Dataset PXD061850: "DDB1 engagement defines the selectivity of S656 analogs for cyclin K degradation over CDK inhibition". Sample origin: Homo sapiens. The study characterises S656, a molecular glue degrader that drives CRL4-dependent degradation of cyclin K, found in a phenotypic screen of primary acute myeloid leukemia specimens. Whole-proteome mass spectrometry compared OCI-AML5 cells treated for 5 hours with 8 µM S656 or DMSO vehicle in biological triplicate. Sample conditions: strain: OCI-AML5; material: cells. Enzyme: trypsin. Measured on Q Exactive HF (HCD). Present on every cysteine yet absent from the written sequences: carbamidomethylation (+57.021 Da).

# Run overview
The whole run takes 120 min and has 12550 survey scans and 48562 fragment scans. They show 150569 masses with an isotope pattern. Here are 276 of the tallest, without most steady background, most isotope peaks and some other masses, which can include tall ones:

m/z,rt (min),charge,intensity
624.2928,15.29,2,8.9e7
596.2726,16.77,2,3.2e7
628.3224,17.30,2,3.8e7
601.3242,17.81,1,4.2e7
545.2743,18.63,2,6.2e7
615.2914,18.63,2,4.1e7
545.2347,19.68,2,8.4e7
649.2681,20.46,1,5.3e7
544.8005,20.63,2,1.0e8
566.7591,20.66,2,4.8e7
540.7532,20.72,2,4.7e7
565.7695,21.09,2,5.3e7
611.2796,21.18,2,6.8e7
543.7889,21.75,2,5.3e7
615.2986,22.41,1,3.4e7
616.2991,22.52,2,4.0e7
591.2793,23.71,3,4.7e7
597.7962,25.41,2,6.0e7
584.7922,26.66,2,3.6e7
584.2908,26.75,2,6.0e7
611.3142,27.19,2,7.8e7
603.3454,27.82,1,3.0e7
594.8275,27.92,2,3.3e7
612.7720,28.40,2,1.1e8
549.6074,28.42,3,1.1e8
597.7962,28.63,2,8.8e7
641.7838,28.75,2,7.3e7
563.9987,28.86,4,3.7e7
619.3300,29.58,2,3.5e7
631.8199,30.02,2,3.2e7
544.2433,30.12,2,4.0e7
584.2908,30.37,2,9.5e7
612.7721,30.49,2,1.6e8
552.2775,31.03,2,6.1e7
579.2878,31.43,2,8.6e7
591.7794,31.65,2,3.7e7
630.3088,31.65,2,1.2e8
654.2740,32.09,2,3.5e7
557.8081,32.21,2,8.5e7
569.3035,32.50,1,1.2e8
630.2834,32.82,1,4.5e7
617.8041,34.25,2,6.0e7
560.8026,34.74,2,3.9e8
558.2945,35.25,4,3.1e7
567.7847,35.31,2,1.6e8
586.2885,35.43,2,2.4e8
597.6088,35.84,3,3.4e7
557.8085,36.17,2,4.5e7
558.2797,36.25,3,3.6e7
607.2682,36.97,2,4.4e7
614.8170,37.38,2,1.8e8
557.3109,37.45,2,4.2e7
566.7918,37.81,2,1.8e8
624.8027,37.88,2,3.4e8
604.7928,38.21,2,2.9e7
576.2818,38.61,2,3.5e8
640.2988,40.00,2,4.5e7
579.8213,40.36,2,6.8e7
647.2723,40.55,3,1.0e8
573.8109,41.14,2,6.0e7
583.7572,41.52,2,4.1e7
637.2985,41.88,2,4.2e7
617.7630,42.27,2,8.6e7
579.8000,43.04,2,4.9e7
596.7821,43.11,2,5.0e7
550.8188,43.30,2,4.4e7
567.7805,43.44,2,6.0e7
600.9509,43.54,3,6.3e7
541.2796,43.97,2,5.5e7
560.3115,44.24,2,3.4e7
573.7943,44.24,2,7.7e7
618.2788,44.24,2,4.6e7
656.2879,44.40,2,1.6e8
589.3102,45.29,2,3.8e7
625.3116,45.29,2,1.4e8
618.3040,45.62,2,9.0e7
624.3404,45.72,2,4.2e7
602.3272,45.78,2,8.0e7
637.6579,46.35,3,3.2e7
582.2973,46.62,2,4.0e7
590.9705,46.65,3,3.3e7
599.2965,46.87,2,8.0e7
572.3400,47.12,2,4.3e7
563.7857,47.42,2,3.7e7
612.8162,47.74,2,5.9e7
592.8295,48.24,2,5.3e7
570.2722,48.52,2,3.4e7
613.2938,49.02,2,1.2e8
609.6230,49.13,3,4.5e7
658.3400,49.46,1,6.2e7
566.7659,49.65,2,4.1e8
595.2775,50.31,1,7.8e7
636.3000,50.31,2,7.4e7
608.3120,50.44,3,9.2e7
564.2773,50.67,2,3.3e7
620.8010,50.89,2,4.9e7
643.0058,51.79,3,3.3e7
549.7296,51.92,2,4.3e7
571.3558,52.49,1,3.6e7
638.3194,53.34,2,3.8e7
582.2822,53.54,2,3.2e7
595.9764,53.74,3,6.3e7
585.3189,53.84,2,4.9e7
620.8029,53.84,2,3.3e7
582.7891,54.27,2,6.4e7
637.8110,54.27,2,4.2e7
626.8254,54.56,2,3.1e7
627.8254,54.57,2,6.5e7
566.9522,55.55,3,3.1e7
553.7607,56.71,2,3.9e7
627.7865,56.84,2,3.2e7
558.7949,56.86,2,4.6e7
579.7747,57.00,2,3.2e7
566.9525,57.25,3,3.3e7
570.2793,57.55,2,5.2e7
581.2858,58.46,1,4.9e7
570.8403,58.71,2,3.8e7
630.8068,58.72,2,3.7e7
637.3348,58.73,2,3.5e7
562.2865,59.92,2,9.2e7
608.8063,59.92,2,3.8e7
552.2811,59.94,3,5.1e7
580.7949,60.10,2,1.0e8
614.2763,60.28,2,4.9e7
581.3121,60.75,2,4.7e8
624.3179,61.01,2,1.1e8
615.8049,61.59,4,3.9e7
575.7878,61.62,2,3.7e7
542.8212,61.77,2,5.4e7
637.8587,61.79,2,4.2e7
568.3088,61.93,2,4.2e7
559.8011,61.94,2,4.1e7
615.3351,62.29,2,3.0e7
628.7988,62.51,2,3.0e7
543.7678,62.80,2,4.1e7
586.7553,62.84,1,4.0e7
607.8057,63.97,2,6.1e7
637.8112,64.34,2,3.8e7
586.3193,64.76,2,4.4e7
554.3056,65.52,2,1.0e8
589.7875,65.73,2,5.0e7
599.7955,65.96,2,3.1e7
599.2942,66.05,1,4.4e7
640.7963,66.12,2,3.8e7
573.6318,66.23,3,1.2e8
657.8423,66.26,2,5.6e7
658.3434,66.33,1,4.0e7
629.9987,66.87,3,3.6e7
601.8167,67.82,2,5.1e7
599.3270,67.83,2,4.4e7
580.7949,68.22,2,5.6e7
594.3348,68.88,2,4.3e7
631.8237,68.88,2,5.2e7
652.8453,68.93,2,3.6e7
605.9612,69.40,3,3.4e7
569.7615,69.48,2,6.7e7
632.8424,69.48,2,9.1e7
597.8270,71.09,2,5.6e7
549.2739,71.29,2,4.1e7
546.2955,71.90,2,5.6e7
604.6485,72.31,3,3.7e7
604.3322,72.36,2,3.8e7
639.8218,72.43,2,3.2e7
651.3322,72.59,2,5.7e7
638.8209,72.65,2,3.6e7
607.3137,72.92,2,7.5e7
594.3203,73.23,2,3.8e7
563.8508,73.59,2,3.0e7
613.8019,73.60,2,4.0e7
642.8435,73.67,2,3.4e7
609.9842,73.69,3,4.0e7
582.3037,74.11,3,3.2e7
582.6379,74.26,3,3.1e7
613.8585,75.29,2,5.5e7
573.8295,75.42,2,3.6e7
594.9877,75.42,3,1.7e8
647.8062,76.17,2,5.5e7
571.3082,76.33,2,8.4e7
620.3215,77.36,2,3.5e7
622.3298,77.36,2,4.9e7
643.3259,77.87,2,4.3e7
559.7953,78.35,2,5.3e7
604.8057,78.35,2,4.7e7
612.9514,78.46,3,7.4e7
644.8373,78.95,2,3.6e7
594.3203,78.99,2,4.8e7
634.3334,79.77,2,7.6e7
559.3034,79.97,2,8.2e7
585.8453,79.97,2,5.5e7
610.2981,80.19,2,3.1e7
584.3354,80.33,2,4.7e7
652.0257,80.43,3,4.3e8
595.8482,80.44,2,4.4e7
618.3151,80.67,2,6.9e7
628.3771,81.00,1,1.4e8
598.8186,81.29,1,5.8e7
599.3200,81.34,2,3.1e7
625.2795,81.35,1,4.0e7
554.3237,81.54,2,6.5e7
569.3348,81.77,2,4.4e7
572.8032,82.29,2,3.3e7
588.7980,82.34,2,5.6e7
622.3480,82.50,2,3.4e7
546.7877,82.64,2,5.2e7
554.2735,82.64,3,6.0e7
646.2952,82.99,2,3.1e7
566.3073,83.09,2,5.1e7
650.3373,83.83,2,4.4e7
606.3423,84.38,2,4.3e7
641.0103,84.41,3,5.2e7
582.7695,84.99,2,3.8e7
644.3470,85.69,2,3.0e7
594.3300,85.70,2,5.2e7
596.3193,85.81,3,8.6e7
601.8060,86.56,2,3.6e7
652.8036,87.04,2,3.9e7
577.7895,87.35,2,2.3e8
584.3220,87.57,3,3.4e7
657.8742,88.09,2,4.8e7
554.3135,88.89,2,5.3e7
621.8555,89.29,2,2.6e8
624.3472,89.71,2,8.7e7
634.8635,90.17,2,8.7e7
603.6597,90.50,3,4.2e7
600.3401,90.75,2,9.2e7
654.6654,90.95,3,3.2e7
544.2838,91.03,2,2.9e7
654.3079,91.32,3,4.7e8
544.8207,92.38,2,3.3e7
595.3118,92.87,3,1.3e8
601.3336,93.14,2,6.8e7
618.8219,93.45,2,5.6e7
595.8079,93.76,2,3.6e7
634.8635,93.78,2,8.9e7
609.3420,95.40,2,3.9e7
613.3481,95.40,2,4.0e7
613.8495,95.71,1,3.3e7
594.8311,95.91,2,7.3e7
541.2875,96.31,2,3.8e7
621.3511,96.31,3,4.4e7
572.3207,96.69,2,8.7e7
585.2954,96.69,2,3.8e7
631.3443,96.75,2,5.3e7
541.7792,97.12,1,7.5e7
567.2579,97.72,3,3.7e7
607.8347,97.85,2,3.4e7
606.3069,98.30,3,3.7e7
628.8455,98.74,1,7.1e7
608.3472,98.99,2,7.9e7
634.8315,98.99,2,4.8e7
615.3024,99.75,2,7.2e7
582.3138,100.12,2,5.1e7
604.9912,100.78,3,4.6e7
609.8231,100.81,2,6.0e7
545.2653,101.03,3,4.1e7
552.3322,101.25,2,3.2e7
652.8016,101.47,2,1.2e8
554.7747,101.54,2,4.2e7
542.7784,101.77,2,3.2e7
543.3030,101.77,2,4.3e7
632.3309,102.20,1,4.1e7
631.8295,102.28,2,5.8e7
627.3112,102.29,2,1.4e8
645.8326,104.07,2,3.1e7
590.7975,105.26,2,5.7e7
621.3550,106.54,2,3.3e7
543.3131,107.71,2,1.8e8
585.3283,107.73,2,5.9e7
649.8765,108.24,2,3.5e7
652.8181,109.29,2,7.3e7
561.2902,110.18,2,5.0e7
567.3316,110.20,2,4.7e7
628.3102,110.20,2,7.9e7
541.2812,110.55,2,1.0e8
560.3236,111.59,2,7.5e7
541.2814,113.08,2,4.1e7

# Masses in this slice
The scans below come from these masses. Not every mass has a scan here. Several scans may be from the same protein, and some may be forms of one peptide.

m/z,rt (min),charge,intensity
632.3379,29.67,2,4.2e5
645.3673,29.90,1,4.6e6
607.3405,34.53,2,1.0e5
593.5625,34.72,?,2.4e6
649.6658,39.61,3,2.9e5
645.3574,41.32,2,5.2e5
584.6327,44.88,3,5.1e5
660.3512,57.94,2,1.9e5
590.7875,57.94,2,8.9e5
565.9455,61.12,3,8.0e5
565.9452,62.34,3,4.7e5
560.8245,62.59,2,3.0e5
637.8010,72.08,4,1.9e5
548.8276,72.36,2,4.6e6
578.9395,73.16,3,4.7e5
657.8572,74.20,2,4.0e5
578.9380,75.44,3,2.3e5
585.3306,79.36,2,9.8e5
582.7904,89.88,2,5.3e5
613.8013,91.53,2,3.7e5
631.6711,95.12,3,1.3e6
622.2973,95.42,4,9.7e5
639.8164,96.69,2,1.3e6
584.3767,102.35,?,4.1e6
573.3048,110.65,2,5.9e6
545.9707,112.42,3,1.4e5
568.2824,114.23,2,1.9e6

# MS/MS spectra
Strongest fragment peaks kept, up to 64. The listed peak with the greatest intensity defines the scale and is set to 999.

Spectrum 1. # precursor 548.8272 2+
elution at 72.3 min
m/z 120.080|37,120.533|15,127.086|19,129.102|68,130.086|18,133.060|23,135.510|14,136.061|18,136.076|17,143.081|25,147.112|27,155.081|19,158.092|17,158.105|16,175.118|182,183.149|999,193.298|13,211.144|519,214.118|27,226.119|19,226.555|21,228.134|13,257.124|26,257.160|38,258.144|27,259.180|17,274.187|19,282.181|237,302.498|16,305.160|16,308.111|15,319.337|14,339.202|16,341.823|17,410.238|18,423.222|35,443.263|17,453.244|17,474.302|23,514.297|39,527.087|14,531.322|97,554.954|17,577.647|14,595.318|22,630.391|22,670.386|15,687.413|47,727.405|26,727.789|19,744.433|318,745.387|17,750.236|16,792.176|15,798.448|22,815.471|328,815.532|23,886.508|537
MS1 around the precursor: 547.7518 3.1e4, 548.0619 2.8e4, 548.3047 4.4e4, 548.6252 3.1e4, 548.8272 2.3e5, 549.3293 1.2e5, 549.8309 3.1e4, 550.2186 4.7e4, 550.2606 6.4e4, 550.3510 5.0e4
Fragment annotation:
mz,ion
175.118,y1
274.187,y2
744.433,y7
815.471,y8
886.508,y9
211.144,b2
282.181,b3
158.092,y1-17
257.160,y2-17
727.405,y7-17
798.448,y8-17
183.149,a2
143.081,AA internal
258.144,ASV internal
First choice: LPAALQAASVR
Reliability: 95%

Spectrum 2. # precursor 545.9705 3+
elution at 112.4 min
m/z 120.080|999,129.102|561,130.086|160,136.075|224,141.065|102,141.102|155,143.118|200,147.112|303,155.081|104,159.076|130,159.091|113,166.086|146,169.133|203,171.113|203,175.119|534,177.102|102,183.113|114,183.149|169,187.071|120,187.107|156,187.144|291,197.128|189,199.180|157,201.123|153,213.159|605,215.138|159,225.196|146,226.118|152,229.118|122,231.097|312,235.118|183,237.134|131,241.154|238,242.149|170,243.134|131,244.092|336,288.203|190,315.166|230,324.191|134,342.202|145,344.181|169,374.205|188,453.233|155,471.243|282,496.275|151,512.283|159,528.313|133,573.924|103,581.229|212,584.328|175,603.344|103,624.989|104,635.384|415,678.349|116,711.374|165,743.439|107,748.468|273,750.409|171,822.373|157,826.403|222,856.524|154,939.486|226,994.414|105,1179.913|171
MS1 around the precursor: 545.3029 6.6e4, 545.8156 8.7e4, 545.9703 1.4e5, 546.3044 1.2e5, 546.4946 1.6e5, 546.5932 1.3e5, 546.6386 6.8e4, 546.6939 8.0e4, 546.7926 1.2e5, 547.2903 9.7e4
Fragment annotation:
mz,ion
147.112,y1
512.283,y4
711.374,y6
826.403,y7
939.486,y8
241.154,b2
342.202,b3
471.243,b4
584.328,b5
129.102,y1-18
130.086,y1-17
324.191,b3-18
453.233,b4-18
213.159,a2
344.181,LTE internal
First choice: (+26)-TLTELILDAQEHVK
Reliability: 90%

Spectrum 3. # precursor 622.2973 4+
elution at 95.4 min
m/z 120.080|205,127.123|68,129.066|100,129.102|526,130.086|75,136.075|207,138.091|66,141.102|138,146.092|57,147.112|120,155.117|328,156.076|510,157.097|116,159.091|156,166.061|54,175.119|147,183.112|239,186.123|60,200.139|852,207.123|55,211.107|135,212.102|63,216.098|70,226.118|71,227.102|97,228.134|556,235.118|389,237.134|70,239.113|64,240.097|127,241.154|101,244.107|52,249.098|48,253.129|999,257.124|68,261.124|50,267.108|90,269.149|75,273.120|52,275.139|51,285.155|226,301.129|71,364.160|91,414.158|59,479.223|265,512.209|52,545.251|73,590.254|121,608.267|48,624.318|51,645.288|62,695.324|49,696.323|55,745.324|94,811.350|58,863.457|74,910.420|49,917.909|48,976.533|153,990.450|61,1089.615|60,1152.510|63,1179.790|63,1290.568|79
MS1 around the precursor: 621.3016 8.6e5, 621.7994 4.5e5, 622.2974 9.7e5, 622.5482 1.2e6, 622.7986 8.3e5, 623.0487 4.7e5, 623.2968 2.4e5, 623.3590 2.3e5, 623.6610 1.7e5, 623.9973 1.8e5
Fragment annotation:
mz,ion
156.076,y1
253.129,y2
479.223,y4
608.267,y5
745.324,y6
1152.510,y9
645.288,y10^2+
228.134,b2
285.155,b3
235.118,y2-18
364.160,y3-18
590.254,y5-18
211.107,b2-17
200.139,a2
129.102,GV-28 internal
157.097,GV internal
216.098,QS internal
227.102,EP internal
237.134,VH internal
239.113,HE-28 internal
244.107,GW internal
249.098,HE-18 internal
257.124,QQ internal
267.108,HE internal
273.120,SQG internal
301.129,HY internal
545.251,HYMI internal
136.075,immonium Y
159.091,immonium W
First choice: NLGVQQSQGWVHYMIHEPEPH
Reliability: 90%

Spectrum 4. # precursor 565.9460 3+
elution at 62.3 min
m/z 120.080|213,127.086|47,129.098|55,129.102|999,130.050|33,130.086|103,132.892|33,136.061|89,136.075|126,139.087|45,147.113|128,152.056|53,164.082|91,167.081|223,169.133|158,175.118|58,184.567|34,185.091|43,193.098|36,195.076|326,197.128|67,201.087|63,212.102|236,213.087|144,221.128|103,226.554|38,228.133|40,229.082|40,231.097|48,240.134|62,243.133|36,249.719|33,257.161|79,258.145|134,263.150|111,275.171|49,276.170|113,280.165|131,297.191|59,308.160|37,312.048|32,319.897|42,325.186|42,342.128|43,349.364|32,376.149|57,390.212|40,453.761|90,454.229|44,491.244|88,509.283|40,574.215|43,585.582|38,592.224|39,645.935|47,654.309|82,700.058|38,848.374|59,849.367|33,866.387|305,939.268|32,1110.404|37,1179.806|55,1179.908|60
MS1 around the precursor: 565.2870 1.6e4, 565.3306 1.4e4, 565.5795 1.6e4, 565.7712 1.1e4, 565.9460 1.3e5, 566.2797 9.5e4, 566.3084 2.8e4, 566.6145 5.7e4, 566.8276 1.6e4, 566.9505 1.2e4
Fragment annotation:
mz,ion
147.113,y1
275.171,y2
491.244,y4
654.309,y5
866.387,y7
212.102,b2
325.186,b3
454.229,b4
129.102,y1-18
130.086,y1-17
257.161,y2-18
258.145,y2-17
848.374,y7-18
849.367,y7-17
195.076,b2-17
308.160,b3-17
127.086,a1
297.191,a3
376.149,PDY internal
592.224,PDYSE internal
120.080,immonium F
136.075,immonium Y
First choice: (+26)-QGLETFKPDYSEQK
Reliability: 85%
Other candidates: none of these - 15%

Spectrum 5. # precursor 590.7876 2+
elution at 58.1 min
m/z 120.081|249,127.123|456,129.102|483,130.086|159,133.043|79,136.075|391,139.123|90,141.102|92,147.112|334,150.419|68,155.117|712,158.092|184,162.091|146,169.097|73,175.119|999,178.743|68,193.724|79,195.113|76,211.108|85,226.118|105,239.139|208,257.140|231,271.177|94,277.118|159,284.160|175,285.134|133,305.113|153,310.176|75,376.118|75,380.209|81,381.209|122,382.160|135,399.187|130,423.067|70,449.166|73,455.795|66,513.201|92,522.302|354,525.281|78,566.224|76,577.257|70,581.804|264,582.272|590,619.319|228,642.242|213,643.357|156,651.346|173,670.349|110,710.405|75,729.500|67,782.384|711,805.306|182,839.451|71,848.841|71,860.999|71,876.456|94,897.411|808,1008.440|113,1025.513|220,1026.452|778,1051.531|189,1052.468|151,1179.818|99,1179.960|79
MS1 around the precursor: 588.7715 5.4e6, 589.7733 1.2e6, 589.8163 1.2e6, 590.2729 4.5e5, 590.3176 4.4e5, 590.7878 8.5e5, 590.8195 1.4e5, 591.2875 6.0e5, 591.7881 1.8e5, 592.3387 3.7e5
Fragment annotation:
mz,ion
175.119,y1
522.302,y4
651.346,y5
782.384,y6
897.411,y7
1026.452,y8
155.117,b1
284.160,b2
399.187,b3
158.092,y1-17
271.177,y2-17
1008.440,y8-18
382.160,b3-17
513.201,b4-17
642.242,b5-17
805.306,b6-17
127.123,a1
582.272,precursor-17^2+
376.118,EDM internal
136.075,immonium Y
First choice: (+26)-KEDMEYALR
Reliability: 90%

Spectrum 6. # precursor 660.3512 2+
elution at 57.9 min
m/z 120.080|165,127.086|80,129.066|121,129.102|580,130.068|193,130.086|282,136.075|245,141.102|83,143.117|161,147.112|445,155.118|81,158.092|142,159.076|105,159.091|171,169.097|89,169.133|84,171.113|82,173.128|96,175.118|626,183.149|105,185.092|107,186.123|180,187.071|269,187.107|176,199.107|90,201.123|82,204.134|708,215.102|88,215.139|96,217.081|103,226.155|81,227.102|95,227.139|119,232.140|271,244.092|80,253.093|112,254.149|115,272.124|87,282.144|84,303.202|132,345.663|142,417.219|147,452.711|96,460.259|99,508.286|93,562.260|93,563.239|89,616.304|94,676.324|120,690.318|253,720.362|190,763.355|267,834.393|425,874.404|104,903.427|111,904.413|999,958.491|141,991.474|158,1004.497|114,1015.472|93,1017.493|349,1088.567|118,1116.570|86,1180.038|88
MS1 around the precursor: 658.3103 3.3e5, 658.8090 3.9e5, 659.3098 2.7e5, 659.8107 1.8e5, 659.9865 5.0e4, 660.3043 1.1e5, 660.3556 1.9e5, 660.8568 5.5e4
Fragment annotation:
mz,ion
147.112,y1
204.134,y2
303.202,y3
562.260,b4
690.318,b5
345.663,b5^2+
904.413,b7
452.711,b7^2+
1017.493,b8
1116.570,b9
129.102,y1-18
130.086,y1-17
186.123,y2-18
187.107,y2-17
1088.567,a9
136.075,immonium Y
First choice: (+26)-SRYEQVDLVGK
Reliability: 70%
Other candidates: none of these - 30%

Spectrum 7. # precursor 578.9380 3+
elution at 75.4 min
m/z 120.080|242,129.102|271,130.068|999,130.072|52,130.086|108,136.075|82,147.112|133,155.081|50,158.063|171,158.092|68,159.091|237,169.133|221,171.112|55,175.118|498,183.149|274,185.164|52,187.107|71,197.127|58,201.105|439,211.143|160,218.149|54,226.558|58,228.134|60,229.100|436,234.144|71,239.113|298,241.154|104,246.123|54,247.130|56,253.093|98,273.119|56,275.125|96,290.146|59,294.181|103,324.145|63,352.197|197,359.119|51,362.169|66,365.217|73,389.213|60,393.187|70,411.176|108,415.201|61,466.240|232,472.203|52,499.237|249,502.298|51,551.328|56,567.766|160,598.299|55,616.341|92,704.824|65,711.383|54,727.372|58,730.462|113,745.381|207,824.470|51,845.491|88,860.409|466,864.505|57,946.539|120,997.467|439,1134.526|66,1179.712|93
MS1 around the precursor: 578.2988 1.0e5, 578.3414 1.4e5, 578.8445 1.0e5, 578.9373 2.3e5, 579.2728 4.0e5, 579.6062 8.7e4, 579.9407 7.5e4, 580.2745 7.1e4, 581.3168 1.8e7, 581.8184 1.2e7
Fragment annotation:
mz,ion
175.118,y1
290.146,y2
389.213,y3
502.298,y4
616.341,y5
745.381,y6
860.409,y7
997.467,y8
499.237,y8^2+
1134.526,y9
567.766,y9^2+
158.063,b1
229.100,b2
415.201,b4
158.092,y1-17
273.119,y2-17
727.372,y6-18
130.068,a1
201.105,a2
171.112,AV internal
187.107,VS internal
228.134,NL internal
247.130,HH-28 internal
253.093,HD internal
275.125,HH internal
324.145,WH internal
359.119,DEN internal
411.176,SWH internal
472.203,DENL internal
159.091,immonium W
First choice: (+26)-MAVSWHHDENLVDR
Reliability: 90%

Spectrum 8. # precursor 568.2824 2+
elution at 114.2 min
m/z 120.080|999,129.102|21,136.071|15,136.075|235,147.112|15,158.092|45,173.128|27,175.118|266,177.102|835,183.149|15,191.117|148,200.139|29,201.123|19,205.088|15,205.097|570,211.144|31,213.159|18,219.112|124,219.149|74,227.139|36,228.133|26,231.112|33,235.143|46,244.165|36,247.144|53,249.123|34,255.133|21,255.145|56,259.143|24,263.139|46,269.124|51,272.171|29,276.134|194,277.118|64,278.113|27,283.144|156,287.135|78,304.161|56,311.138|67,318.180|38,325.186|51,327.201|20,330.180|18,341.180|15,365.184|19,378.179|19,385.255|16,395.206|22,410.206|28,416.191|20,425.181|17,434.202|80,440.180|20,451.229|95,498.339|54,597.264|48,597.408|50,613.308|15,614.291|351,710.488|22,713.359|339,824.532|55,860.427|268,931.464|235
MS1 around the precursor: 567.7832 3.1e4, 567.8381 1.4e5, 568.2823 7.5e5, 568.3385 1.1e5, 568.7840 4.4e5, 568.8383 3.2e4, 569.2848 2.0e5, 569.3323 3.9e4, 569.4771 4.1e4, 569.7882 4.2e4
Fragment annotation:
mz,ion
175.118,y1
304.161,y2
451.229,y3
614.291,y4
713.359,y5
860.427,y6
931.464,y7
205.097,b2
276.134,b3
158.092,y1-17
287.135,y2-17
434.202,y3-17
597.264,y4-17
177.102,a2
191.117,FA-28 internal
219.112,FA internal
219.149,FV-28 internal
235.143,VY-28 internal
247.144,FV internal
249.123,FE-28 internal
263.139,VY internal
277.118,FE internal
283.144,YF-28 internal
311.138,YF internal
318.180,AFV internal
410.206,FVY internal
440.180,YFE internal
120.080,immonium F
136.075,immonium Y
First choice: GFAFVYFER
Reliability: 99%

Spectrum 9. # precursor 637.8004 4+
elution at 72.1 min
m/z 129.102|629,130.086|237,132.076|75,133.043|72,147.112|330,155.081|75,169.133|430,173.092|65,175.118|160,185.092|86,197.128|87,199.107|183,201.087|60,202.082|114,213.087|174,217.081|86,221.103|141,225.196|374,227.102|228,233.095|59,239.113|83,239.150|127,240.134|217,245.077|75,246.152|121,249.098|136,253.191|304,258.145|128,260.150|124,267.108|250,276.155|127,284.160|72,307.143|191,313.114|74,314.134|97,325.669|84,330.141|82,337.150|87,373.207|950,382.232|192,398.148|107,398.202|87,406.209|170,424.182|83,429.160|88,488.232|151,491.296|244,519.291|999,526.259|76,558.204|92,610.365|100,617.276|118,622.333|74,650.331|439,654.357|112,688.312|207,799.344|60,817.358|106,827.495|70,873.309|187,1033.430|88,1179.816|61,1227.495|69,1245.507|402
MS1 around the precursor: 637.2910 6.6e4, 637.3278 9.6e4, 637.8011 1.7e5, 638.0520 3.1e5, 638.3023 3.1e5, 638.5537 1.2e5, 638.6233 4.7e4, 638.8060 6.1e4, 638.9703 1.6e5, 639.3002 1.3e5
Fragment annotation:
mz,ion
147.112,y1
276.155,y2
373.207,y3
488.232,y4
617.276,y5
688.312,y6
817.358,y7
1033.430,y9
1245.507,y11
253.191,b2
382.232,b3
519.291,b4
260.150,b4^2+
650.331,b5
325.669,b5^2+
129.102,y1-18
130.086,y1-17
258.145,y2-18
799.344,y7-18
1227.495,y11-18
225.196,a2
491.296,a4
622.333,a5
169.133,PV-28 internal
173.092,EA-28 internal
185.092,PD-28 internal
197.128,PV internal
199.107,PE-28 internal
201.087,EA internal
202.082,SN internal
213.087,PD internal
217.081,DT internal
227.102,PE internal
239.113,EH-28 internal
245.077,DE internal
249.098,EH-18 internal
267.108,EH internal
284.160,PVS internal
314.134,PDT internal
330.141,SNQ internal
398.148,EHM internal
398.202,PVSN internal
429.160,PDTD internal
526.259,PVSNQ internal
558.204,PDTDE internal
654.357,PVSNQK internal
First choice: (+26)-ILEHMPVSNQKPDTDEAEDPEK
Reliability: 90%

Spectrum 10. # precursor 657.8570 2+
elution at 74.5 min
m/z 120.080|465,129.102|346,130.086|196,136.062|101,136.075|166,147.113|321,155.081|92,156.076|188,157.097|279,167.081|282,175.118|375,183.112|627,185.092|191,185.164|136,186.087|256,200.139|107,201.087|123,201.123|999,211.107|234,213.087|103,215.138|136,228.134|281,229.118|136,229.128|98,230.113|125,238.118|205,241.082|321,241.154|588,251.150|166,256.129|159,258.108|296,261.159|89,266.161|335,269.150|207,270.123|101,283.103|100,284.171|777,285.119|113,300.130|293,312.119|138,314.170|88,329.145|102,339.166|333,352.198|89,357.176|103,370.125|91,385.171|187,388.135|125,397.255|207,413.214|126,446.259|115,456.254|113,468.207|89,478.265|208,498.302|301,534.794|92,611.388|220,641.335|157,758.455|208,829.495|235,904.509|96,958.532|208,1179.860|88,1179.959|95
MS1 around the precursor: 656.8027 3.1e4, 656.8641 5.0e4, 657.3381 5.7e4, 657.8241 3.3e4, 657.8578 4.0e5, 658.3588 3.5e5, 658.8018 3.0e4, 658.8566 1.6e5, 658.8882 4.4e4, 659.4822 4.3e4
Fragment annotation:
mz,ion
147.113,y1
284.171,y2
397.255,y3
498.302,y4
611.388,y5
758.455,y6
829.495,y7
958.532,y8
229.118,b2
357.176,b3
129.102,y1-18
130.086,y1-17
266.161,y2-18
534.794,y9-18^2+
211.107,b2-18
339.166,b3-18
468.207,b4-18
201.123,a2
329.145,QEA internal
352.198,TLH internal
120.080,immonium F
First choice: EVQEAFLTLHK
Reliability: 99%

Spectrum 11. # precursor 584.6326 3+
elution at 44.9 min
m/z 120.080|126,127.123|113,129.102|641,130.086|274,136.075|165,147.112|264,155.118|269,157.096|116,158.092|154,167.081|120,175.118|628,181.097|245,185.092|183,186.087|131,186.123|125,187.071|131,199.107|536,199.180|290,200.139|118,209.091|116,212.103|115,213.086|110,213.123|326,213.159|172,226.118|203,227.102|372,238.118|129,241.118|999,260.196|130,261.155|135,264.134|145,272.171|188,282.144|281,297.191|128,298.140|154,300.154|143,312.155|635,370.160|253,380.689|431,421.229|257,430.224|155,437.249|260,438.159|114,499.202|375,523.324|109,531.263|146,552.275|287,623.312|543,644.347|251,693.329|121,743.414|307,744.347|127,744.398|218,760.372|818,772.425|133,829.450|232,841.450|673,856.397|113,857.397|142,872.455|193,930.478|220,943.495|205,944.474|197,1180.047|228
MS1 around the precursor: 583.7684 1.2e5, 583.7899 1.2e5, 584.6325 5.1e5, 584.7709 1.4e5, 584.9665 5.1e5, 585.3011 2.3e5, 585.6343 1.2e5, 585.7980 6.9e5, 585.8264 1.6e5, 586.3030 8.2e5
Fragment annotation:
mz,ion
175.118,y1
272.171,y2
744.398,y7
841.450,y8
421.229,y8^2+
241.118,b2
370.160,b3
499.202,b4
158.092,y1-17
213.123,a2
282.144,PTT-18 internal
297.191,AKP internal
300.154,PTT internal
First choice: (+26)-VDEEPTTLPSGEAKPR
Reliability: 40%
Other candidates: none of these - 60%

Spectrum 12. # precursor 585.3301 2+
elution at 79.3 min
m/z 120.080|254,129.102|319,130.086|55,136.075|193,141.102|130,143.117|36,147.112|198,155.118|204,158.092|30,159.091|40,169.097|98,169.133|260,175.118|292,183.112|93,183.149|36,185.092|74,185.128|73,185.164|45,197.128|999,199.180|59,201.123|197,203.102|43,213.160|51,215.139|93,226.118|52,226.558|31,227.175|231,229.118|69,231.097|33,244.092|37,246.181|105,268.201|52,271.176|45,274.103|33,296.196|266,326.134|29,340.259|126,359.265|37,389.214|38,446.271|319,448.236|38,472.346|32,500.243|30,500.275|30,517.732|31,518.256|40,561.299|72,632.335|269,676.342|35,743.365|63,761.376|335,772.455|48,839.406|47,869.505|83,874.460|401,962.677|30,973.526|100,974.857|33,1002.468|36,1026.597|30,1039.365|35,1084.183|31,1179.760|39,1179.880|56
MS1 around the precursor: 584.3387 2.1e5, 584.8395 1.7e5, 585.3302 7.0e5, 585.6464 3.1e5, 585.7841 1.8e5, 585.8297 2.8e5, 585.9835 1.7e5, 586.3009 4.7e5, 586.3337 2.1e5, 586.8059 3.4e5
Fragment annotation:
mz,ion
175.118,y1
389.214,y3
518.256,y4
761.376,y6
874.460,y7
973.526,y8
197.128,b2
296.196,b3
158.092,y1-17
500.243,y4-18
743.365,y6-18
169.133,a2
268.201,a3
First choice: VPVLKDEVDR
Reliability: 99%

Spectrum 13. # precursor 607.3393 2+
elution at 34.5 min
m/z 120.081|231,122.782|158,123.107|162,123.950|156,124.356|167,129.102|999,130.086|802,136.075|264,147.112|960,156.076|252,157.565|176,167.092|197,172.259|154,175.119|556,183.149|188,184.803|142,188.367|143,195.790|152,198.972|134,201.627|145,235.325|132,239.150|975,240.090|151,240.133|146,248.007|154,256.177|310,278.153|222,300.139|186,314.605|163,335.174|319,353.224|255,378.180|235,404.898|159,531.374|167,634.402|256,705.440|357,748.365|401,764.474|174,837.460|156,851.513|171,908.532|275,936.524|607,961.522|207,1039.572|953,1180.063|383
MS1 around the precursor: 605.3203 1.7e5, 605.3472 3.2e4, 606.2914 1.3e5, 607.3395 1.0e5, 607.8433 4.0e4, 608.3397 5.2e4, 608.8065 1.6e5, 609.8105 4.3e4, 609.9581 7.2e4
Fragment annotation:
mz,ion
147.112,y1
278.153,y2
335.174,y3
748.365,y8
256.177,b2
634.402,b6
705.440,b7
936.524,b10
129.102,y1-18
130.086,y1-17
239.150,b2-17
908.532,a10
240.133,PAA internal
First choice: VRPLPAASSGMK
Reliability: 99%

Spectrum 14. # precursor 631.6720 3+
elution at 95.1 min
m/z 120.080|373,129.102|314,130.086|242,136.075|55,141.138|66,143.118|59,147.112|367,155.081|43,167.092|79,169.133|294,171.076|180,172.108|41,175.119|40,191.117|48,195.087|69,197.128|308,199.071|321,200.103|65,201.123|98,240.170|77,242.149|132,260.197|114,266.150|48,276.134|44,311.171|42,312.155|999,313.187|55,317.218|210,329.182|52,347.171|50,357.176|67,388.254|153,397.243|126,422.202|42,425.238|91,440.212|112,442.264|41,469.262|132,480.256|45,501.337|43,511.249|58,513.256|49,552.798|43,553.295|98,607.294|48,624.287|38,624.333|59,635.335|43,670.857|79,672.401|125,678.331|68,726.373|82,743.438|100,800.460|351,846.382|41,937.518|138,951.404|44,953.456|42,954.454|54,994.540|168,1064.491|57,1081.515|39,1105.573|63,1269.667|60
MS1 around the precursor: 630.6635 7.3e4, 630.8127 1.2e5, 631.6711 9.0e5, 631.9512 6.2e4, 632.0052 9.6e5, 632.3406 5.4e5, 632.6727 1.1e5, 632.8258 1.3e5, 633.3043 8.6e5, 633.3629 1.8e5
Fragment annotation:
mz,ion
147.112,y1
260.197,y2
317.218,y3
388.254,y4
501.337,y5
672.401,y7
743.438,y8
800.460,y9
937.518,y10
469.262,y10^2+
994.540,y11
1269.667,y13
635.335,y13^2+
670.857,y14^2+
197.128,b2
312.155,b3
425.238,b4
553.295,b5
624.333,b6
129.102,y1-18
130.086,y1-17
1105.573,y12-17
726.373,y15-17^2+
169.133,a2
397.243,a4
167.092,GH-28 internal
172.108,QA-28 internal
195.087,GH internal
200.103,QA internal
242.149,LQ internal
276.134,FQ internal
313.187,LQA internal
347.171,QAF internal
357.176,DLQ internal
120.080,immonium F
First choice: (+26)-IGDLQAFQGHGAGNLAGLK
Reliability: 90%

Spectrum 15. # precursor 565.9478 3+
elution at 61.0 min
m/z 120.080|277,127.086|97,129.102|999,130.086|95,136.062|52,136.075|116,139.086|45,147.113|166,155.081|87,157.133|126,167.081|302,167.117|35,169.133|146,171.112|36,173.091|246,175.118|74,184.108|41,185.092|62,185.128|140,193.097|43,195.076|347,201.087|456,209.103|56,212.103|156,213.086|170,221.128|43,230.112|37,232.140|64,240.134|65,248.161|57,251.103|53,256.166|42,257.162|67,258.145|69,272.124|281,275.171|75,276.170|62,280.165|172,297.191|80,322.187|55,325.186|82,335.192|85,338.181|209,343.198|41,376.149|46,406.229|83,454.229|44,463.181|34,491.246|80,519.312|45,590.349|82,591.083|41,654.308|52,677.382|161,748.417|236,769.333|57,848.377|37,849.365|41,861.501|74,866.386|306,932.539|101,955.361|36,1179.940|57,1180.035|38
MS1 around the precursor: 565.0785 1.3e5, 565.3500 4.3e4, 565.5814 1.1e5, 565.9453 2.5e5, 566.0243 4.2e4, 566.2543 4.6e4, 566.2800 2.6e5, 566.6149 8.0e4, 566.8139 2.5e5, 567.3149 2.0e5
The same precursor as scan 4. Shared peaks include that scan's b2, b3, b4, y1, y2, y4, y5 and y7.
Fragment annotation:
mz,ion
147.113,y1
275.171,y2
491.246,y4
654.308,y5
769.333,y6
866.386,y7
155.081,b1
212.103,b2
325.186,b3
454.229,b4
129.102,y1-18
130.086,y1-17
257.162,y2-18
258.145,y2-17
848.377,y7-18
849.365,y7-17
195.076,b2-17
127.086,a1
184.108,a2
297.191,a3
376.149,PDY internal
463.181,PDYS internal
120.080,immonium F
136.075,immonium Y
First choice: (+26)-QGLETFKPDYSEQK
Reliability: 90%

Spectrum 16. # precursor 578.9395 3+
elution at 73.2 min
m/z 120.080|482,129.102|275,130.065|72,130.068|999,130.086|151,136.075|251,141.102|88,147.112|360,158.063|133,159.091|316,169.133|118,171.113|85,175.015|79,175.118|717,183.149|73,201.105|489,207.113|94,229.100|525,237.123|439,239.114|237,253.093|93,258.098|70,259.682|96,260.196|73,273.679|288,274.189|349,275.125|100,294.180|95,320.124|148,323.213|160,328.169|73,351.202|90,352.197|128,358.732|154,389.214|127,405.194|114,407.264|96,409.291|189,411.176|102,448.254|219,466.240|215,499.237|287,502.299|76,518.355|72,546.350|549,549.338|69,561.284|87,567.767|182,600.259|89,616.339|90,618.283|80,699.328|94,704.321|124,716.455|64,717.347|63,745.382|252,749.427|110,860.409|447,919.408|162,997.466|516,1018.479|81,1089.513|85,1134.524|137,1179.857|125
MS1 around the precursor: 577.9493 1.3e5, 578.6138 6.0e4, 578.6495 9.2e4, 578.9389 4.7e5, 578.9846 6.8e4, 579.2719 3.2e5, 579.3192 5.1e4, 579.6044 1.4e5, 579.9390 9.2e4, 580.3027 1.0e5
Same precursor as scan 7, but 2 min earlier. Shared peaks include that scan's y4, y5, y6, y7, y8, y8^2+, y9 and y9^2+.
Fragment annotation:
mz,ion
175.118,y1
389.214,y3
502.299,y4
616.339,y5
745.382,y6
860.409,y7
997.466,y8
499.237,y8^2+
1134.524,y9
567.767,y9^2+
704.321,y11^2+
158.063,b1
229.100,b2
328.169,b3
130.068,a1
201.105,a2
171.113,AV internal
253.093,HD internal
275.125,HH internal
411.176,SWH internal
159.091,immonium W
First choice: (+26)-MAVSWHHDENLVDR
Reliability: 90%

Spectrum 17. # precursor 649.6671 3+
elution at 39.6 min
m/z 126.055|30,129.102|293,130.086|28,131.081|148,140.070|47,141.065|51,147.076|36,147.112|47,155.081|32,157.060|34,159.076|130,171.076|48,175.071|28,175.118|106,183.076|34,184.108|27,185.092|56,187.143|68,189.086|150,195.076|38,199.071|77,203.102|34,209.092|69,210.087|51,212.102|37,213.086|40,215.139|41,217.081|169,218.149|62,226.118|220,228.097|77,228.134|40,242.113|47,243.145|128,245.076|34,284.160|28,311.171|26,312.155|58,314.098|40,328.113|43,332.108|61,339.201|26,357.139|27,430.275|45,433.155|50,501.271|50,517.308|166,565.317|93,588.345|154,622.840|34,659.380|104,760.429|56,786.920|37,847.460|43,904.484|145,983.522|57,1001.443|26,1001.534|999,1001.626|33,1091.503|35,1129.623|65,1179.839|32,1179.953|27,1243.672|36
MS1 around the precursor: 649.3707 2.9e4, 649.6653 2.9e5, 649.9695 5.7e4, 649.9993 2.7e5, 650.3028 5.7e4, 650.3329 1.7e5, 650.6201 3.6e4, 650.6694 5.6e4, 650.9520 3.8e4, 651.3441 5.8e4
Fragment annotation:
mz,ion
175.118,y1
430.275,y4
517.308,y5
588.345,y6
659.380,y7
760.429,y8
847.460,y9
904.484,y10
1001.534,y11
501.271,y11^2+
1129.623,y12
565.317,y12^2+
1243.672,y13
786.920,y16^2+
159.076,b2
983.522,y11-18
141.065,b2-18
228.097,b3-18
357.139,b4-18
131.081,a2
147.076,SS-28 internal
155.081,PG internal
157.060,SS-18 internal
171.076,ST-18 internal
175.071,SS internal
187.143,TL-28 internal
189.086,ST internal
199.071,SE-18 internal
215.139,TL internal
217.081,SE internal
228.134,LN internal
242.113,PGS internal
243.145,NK internal
245.076,ED internal
314.098,SED-18 internal
332.108,SED internal
433.155,SEDT internal
First choice: ASSEDTLNKPGSTAASGVVR
Reliability: 99%

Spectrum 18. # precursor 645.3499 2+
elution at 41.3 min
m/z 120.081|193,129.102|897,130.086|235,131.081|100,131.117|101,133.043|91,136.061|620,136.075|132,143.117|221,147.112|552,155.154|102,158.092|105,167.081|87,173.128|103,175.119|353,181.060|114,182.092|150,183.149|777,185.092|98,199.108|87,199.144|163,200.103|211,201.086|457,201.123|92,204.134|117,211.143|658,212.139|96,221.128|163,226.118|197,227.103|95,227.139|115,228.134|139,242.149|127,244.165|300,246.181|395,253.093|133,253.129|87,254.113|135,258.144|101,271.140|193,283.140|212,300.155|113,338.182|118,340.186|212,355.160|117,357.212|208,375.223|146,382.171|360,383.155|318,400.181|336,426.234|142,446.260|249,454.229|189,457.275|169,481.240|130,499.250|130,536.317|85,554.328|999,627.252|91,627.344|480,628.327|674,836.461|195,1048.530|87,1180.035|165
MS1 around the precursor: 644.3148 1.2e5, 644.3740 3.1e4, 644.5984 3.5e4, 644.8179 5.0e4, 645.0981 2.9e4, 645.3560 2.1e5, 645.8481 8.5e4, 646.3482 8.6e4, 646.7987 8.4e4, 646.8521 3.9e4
Fragment annotation:
mz,ion
147.112,y1
204.134,y2
457.275,y5
554.328,y6
836.461,y9
211.143,b2
340.186,b3
454.229,b4
129.102,y1-18
130.086,y1-17
183.149,a2
426.234,a4
283.140,NPA internal
First choice: (+26)-IAENPANPPVGGK
Reliability: 90%

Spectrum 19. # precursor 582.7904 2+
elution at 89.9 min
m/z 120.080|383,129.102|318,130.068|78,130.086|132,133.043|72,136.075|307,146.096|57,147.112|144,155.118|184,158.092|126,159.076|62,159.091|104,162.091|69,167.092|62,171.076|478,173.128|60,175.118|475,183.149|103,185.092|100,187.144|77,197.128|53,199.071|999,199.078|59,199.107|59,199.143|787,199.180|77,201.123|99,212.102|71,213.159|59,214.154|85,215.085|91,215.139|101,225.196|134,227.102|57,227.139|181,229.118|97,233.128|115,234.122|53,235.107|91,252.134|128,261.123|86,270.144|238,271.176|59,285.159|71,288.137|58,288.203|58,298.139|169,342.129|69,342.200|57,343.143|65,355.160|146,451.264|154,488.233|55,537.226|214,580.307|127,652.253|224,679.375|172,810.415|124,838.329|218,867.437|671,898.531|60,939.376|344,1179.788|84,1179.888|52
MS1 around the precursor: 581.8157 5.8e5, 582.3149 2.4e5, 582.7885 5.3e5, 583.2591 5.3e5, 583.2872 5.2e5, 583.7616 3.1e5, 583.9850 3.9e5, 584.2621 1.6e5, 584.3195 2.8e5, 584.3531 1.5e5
Fragment annotation:
mz,ion
175.118,y1
288.203,y2
451.264,y3
580.307,y4
679.375,y5
810.415,y6
867.437,y7
199.071,b2
298.139,b3
355.160,b4
158.092,y1-17
271.176,y2-17
171.076,a2
270.144,a3
201.123,VE-28 internal
229.118,VE internal
288.137,VGM internal
136.075,immonium Y
First choice: (+26)-DGVGMVEYLR
Reliability: 90%

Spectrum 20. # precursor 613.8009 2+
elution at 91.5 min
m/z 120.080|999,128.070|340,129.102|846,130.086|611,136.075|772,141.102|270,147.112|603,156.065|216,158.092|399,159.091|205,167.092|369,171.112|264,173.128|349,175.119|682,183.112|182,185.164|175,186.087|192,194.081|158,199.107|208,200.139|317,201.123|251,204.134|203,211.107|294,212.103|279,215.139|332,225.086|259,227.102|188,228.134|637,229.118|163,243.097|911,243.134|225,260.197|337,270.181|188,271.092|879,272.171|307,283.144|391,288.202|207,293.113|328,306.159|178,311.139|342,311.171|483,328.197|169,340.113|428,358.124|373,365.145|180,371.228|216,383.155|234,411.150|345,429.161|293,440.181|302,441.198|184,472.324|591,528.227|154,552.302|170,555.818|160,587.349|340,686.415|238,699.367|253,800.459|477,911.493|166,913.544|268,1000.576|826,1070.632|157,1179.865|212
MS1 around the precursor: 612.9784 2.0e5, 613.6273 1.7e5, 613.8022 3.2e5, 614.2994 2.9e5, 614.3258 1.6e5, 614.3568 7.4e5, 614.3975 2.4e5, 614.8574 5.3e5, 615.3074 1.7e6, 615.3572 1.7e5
Fragment annotation:
mz,ion
147.112,y1
260.197,y2
552.302,y4
699.367,y5
156.065,b1
271.092,b2
358.124,b3
429.161,b4
528.227,b5
129.102,y1-18
130.086,y1-17
371.228,y3-18
340.113,b3-18
411.150,b4-18
128.070,a1
243.097,a2
440.181,FYE internal
120.080,immonium F
136.075,immonium Y
First choice: (+26)-EDSAVFYELK
Reliability: 90%

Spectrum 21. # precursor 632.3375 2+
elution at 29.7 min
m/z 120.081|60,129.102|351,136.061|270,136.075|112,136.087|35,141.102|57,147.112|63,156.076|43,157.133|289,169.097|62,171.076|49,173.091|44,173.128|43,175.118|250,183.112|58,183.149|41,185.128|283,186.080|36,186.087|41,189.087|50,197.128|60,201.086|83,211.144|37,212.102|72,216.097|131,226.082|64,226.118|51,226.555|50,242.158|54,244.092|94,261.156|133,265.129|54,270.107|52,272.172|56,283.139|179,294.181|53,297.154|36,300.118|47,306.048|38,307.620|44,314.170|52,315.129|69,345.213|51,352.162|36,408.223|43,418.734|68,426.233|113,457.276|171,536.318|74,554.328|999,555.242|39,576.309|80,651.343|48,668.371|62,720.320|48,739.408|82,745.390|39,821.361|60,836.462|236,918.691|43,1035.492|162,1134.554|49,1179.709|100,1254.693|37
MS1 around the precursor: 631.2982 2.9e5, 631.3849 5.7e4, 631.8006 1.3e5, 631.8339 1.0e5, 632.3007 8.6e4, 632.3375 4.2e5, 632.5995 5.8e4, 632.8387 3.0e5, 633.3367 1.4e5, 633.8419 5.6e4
Against scan 18, this peptide measures about 26.02 Da lighter. Recurring here: that scan's y1, y5, y6 and y9.
Fragment annotation:
mz,ion
147.112,y1
261.156,y3
457.276,y5
554.328,y6
668.371,y7
739.408,y8
836.462,y9
418.734,y9^2+
185.128,b2
314.170,b3
129.102,y1-18
651.343,y7-17
157.133,a2
283.139,NPA internal
294.181,PPV internal
315.129,AEN internal
408.223,NPPV internal
576.309,PANPPV internal
First choice: IAENPANPPVGGK
Reliability: 99%

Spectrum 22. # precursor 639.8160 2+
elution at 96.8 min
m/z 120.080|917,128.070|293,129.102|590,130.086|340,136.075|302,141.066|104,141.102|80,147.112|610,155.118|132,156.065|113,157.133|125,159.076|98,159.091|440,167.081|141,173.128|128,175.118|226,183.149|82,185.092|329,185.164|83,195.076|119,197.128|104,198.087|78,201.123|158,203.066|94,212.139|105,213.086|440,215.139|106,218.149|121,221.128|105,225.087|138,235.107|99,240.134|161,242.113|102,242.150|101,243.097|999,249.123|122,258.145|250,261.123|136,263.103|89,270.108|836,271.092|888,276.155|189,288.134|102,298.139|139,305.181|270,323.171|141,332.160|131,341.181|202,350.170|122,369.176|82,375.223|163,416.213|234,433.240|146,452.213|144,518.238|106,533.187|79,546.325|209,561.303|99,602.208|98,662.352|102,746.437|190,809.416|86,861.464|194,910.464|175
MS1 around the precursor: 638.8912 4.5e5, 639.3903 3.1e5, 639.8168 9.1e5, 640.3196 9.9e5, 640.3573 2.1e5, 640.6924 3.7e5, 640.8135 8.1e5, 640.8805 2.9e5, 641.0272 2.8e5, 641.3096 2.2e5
Fragment annotation:
mz,ion
147.112,y1
218.149,y2
305.181,y3
433.240,y4
546.325,y5
746.437,y7
861.464,y8
156.065,b1
271.092,b2
533.187,b4
129.102,y1-18
130.086,y1-17
201.123,y2-17
416.213,y4-17
602.208,b5-18
128.070,a1
243.097,a2
141.066,SA-18 internal
159.076,SA internal
203.066,DS internal
235.107,DF-28 internal
242.150,LQ internal
263.103,DF internal
120.080,immonium F
First choice: (+26)-EDFDSLLQSAK
Reliability: 90%

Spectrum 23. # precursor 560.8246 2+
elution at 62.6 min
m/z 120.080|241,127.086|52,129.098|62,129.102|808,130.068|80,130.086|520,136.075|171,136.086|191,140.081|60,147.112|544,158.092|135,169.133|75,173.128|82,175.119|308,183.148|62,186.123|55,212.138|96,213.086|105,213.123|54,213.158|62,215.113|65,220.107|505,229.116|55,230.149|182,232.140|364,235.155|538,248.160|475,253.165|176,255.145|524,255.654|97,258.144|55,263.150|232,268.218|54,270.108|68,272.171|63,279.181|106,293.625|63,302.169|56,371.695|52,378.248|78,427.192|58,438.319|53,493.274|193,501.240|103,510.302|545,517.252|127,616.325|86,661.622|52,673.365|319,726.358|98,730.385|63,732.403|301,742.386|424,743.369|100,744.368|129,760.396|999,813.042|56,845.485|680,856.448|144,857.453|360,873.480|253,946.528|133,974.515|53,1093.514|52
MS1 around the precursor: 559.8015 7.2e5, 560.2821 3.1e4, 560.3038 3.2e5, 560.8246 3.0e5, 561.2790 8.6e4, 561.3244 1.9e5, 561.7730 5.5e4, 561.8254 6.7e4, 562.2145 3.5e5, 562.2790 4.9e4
Fragment annotation:
mz,ion
147.112,y1
248.160,y2
726.358,y6
510.302,b4
255.654,b4^2+
673.365,b5
760.396,b6
873.480,b7
129.102,y1-18
130.086,y1-17
230.149,y2-18
279.181,b2-17
378.248,b3-17
493.274,b4-17
742.386,b6-18
743.369,b6-17
371.695,b6-18^2+
856.448,b7-17
732.403,a6
845.485,a7
302.169,SIT internal
136.075,immonium Y
First choice: (+26)-IRVDYSITK
Reliability: 90%

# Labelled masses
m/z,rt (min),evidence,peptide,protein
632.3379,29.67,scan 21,IAENPANPPVGGK,WASHC2A (or a close relative)
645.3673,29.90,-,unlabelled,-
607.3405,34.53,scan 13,VRPLPAASSGMK,SPECC1
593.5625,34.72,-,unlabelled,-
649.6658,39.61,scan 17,ASSEDTLNKPGSTAASGVVR,SPECC1
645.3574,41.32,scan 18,(+26)-IAENPANPPVGGK,WASHC2A (or a close relative)
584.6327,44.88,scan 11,(+26)-VDEEPTTLPSGEAKPR (only a guess),"WASHC2A (or a close relative), if the peptide is right"
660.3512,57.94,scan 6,(+26)-SRYEQVDLVGK (uncertain),"DDX50, if the peptide is right"
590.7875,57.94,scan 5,(+26)-KEDMEYALR,SRSF9
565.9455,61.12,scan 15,(+26)-QGLETFKPDYSEQK,NUFIP2
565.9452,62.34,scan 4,(+26)-QGLETFKPDYSEQK,NUFIP2
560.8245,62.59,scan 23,(+26)-IRVDYSITK,TRA2A
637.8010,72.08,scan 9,(+26)-ILEHMPVSNQKPDTDEAEDPEK,DDX23
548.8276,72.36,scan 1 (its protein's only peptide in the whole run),LPAALQAASVR,FOXQ1 (rests on one peptide)
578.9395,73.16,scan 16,(+26)-MAVSWHHDENLVDR,FTO
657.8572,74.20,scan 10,EVQEAFLTLHK,FTO
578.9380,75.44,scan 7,(+26)-MAVSWHHDENLVDR,FTO
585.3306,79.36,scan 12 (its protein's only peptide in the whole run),VPVLKDEVDR,CSTF3 (rests on one peptide)
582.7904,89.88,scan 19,(+26)-DGVGMVEYLR,SRSF9
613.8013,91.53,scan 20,(+26)-EDSAVFYELK,DDX23
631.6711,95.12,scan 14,(+26)-IGDLQAFQGHGAGNLAGLK,SLC3A2
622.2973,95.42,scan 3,NLGVQQSQGWVHYMIHEPEPH,CKS1B
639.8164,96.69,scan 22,(+26)-EDFDSLLQSAK,SLC3A2
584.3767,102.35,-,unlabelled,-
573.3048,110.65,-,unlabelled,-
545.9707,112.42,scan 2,(+26)-TLTELILDAQEHVK,UBTF
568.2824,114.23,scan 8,GFAFVYFER,TRA2A

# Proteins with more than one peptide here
- Scans 5 and 19: 2 peptides of Serine/arginine-rich splicing factor 9 (SRSF9, Q13242). These scans cover residues 145-163 of its 221 residues.
- Scans 7, 10 and 16: 2 peptides of Alpha-ketoglutarate-dependent dioxygenase FTO (FTO, Q9C0B1). These scans cover residues 64-74 and 226-239 of its 505 residues.
- Scans 8 and 23: 2 peptides of Transformer-2 protein homolog alpha (TRA2A, Q13595). These scans cover residues 161-169 and 190-198 of its 282 residues.
- Scans 9 and 20: 2 peptides of Probable ATP-dependent RNA helicase DDX23 (DDX23, Q9BUQ8). These scans cover residues 566-587 and 771-780 of its 820 residues.
- Scans 13 and 17: 2 peptides of Cytospin-B (SPECC1, Q5M775). These scans cover residues 22-33 and 53-72 of its 1068 residues.
- Scans 14 and 22: 2 peptides of Amino acid transporter heavy chain SLC3A2 (SLC3A2, P08195). These scans cover residues 227-245 and 288-298 of its 630 residues.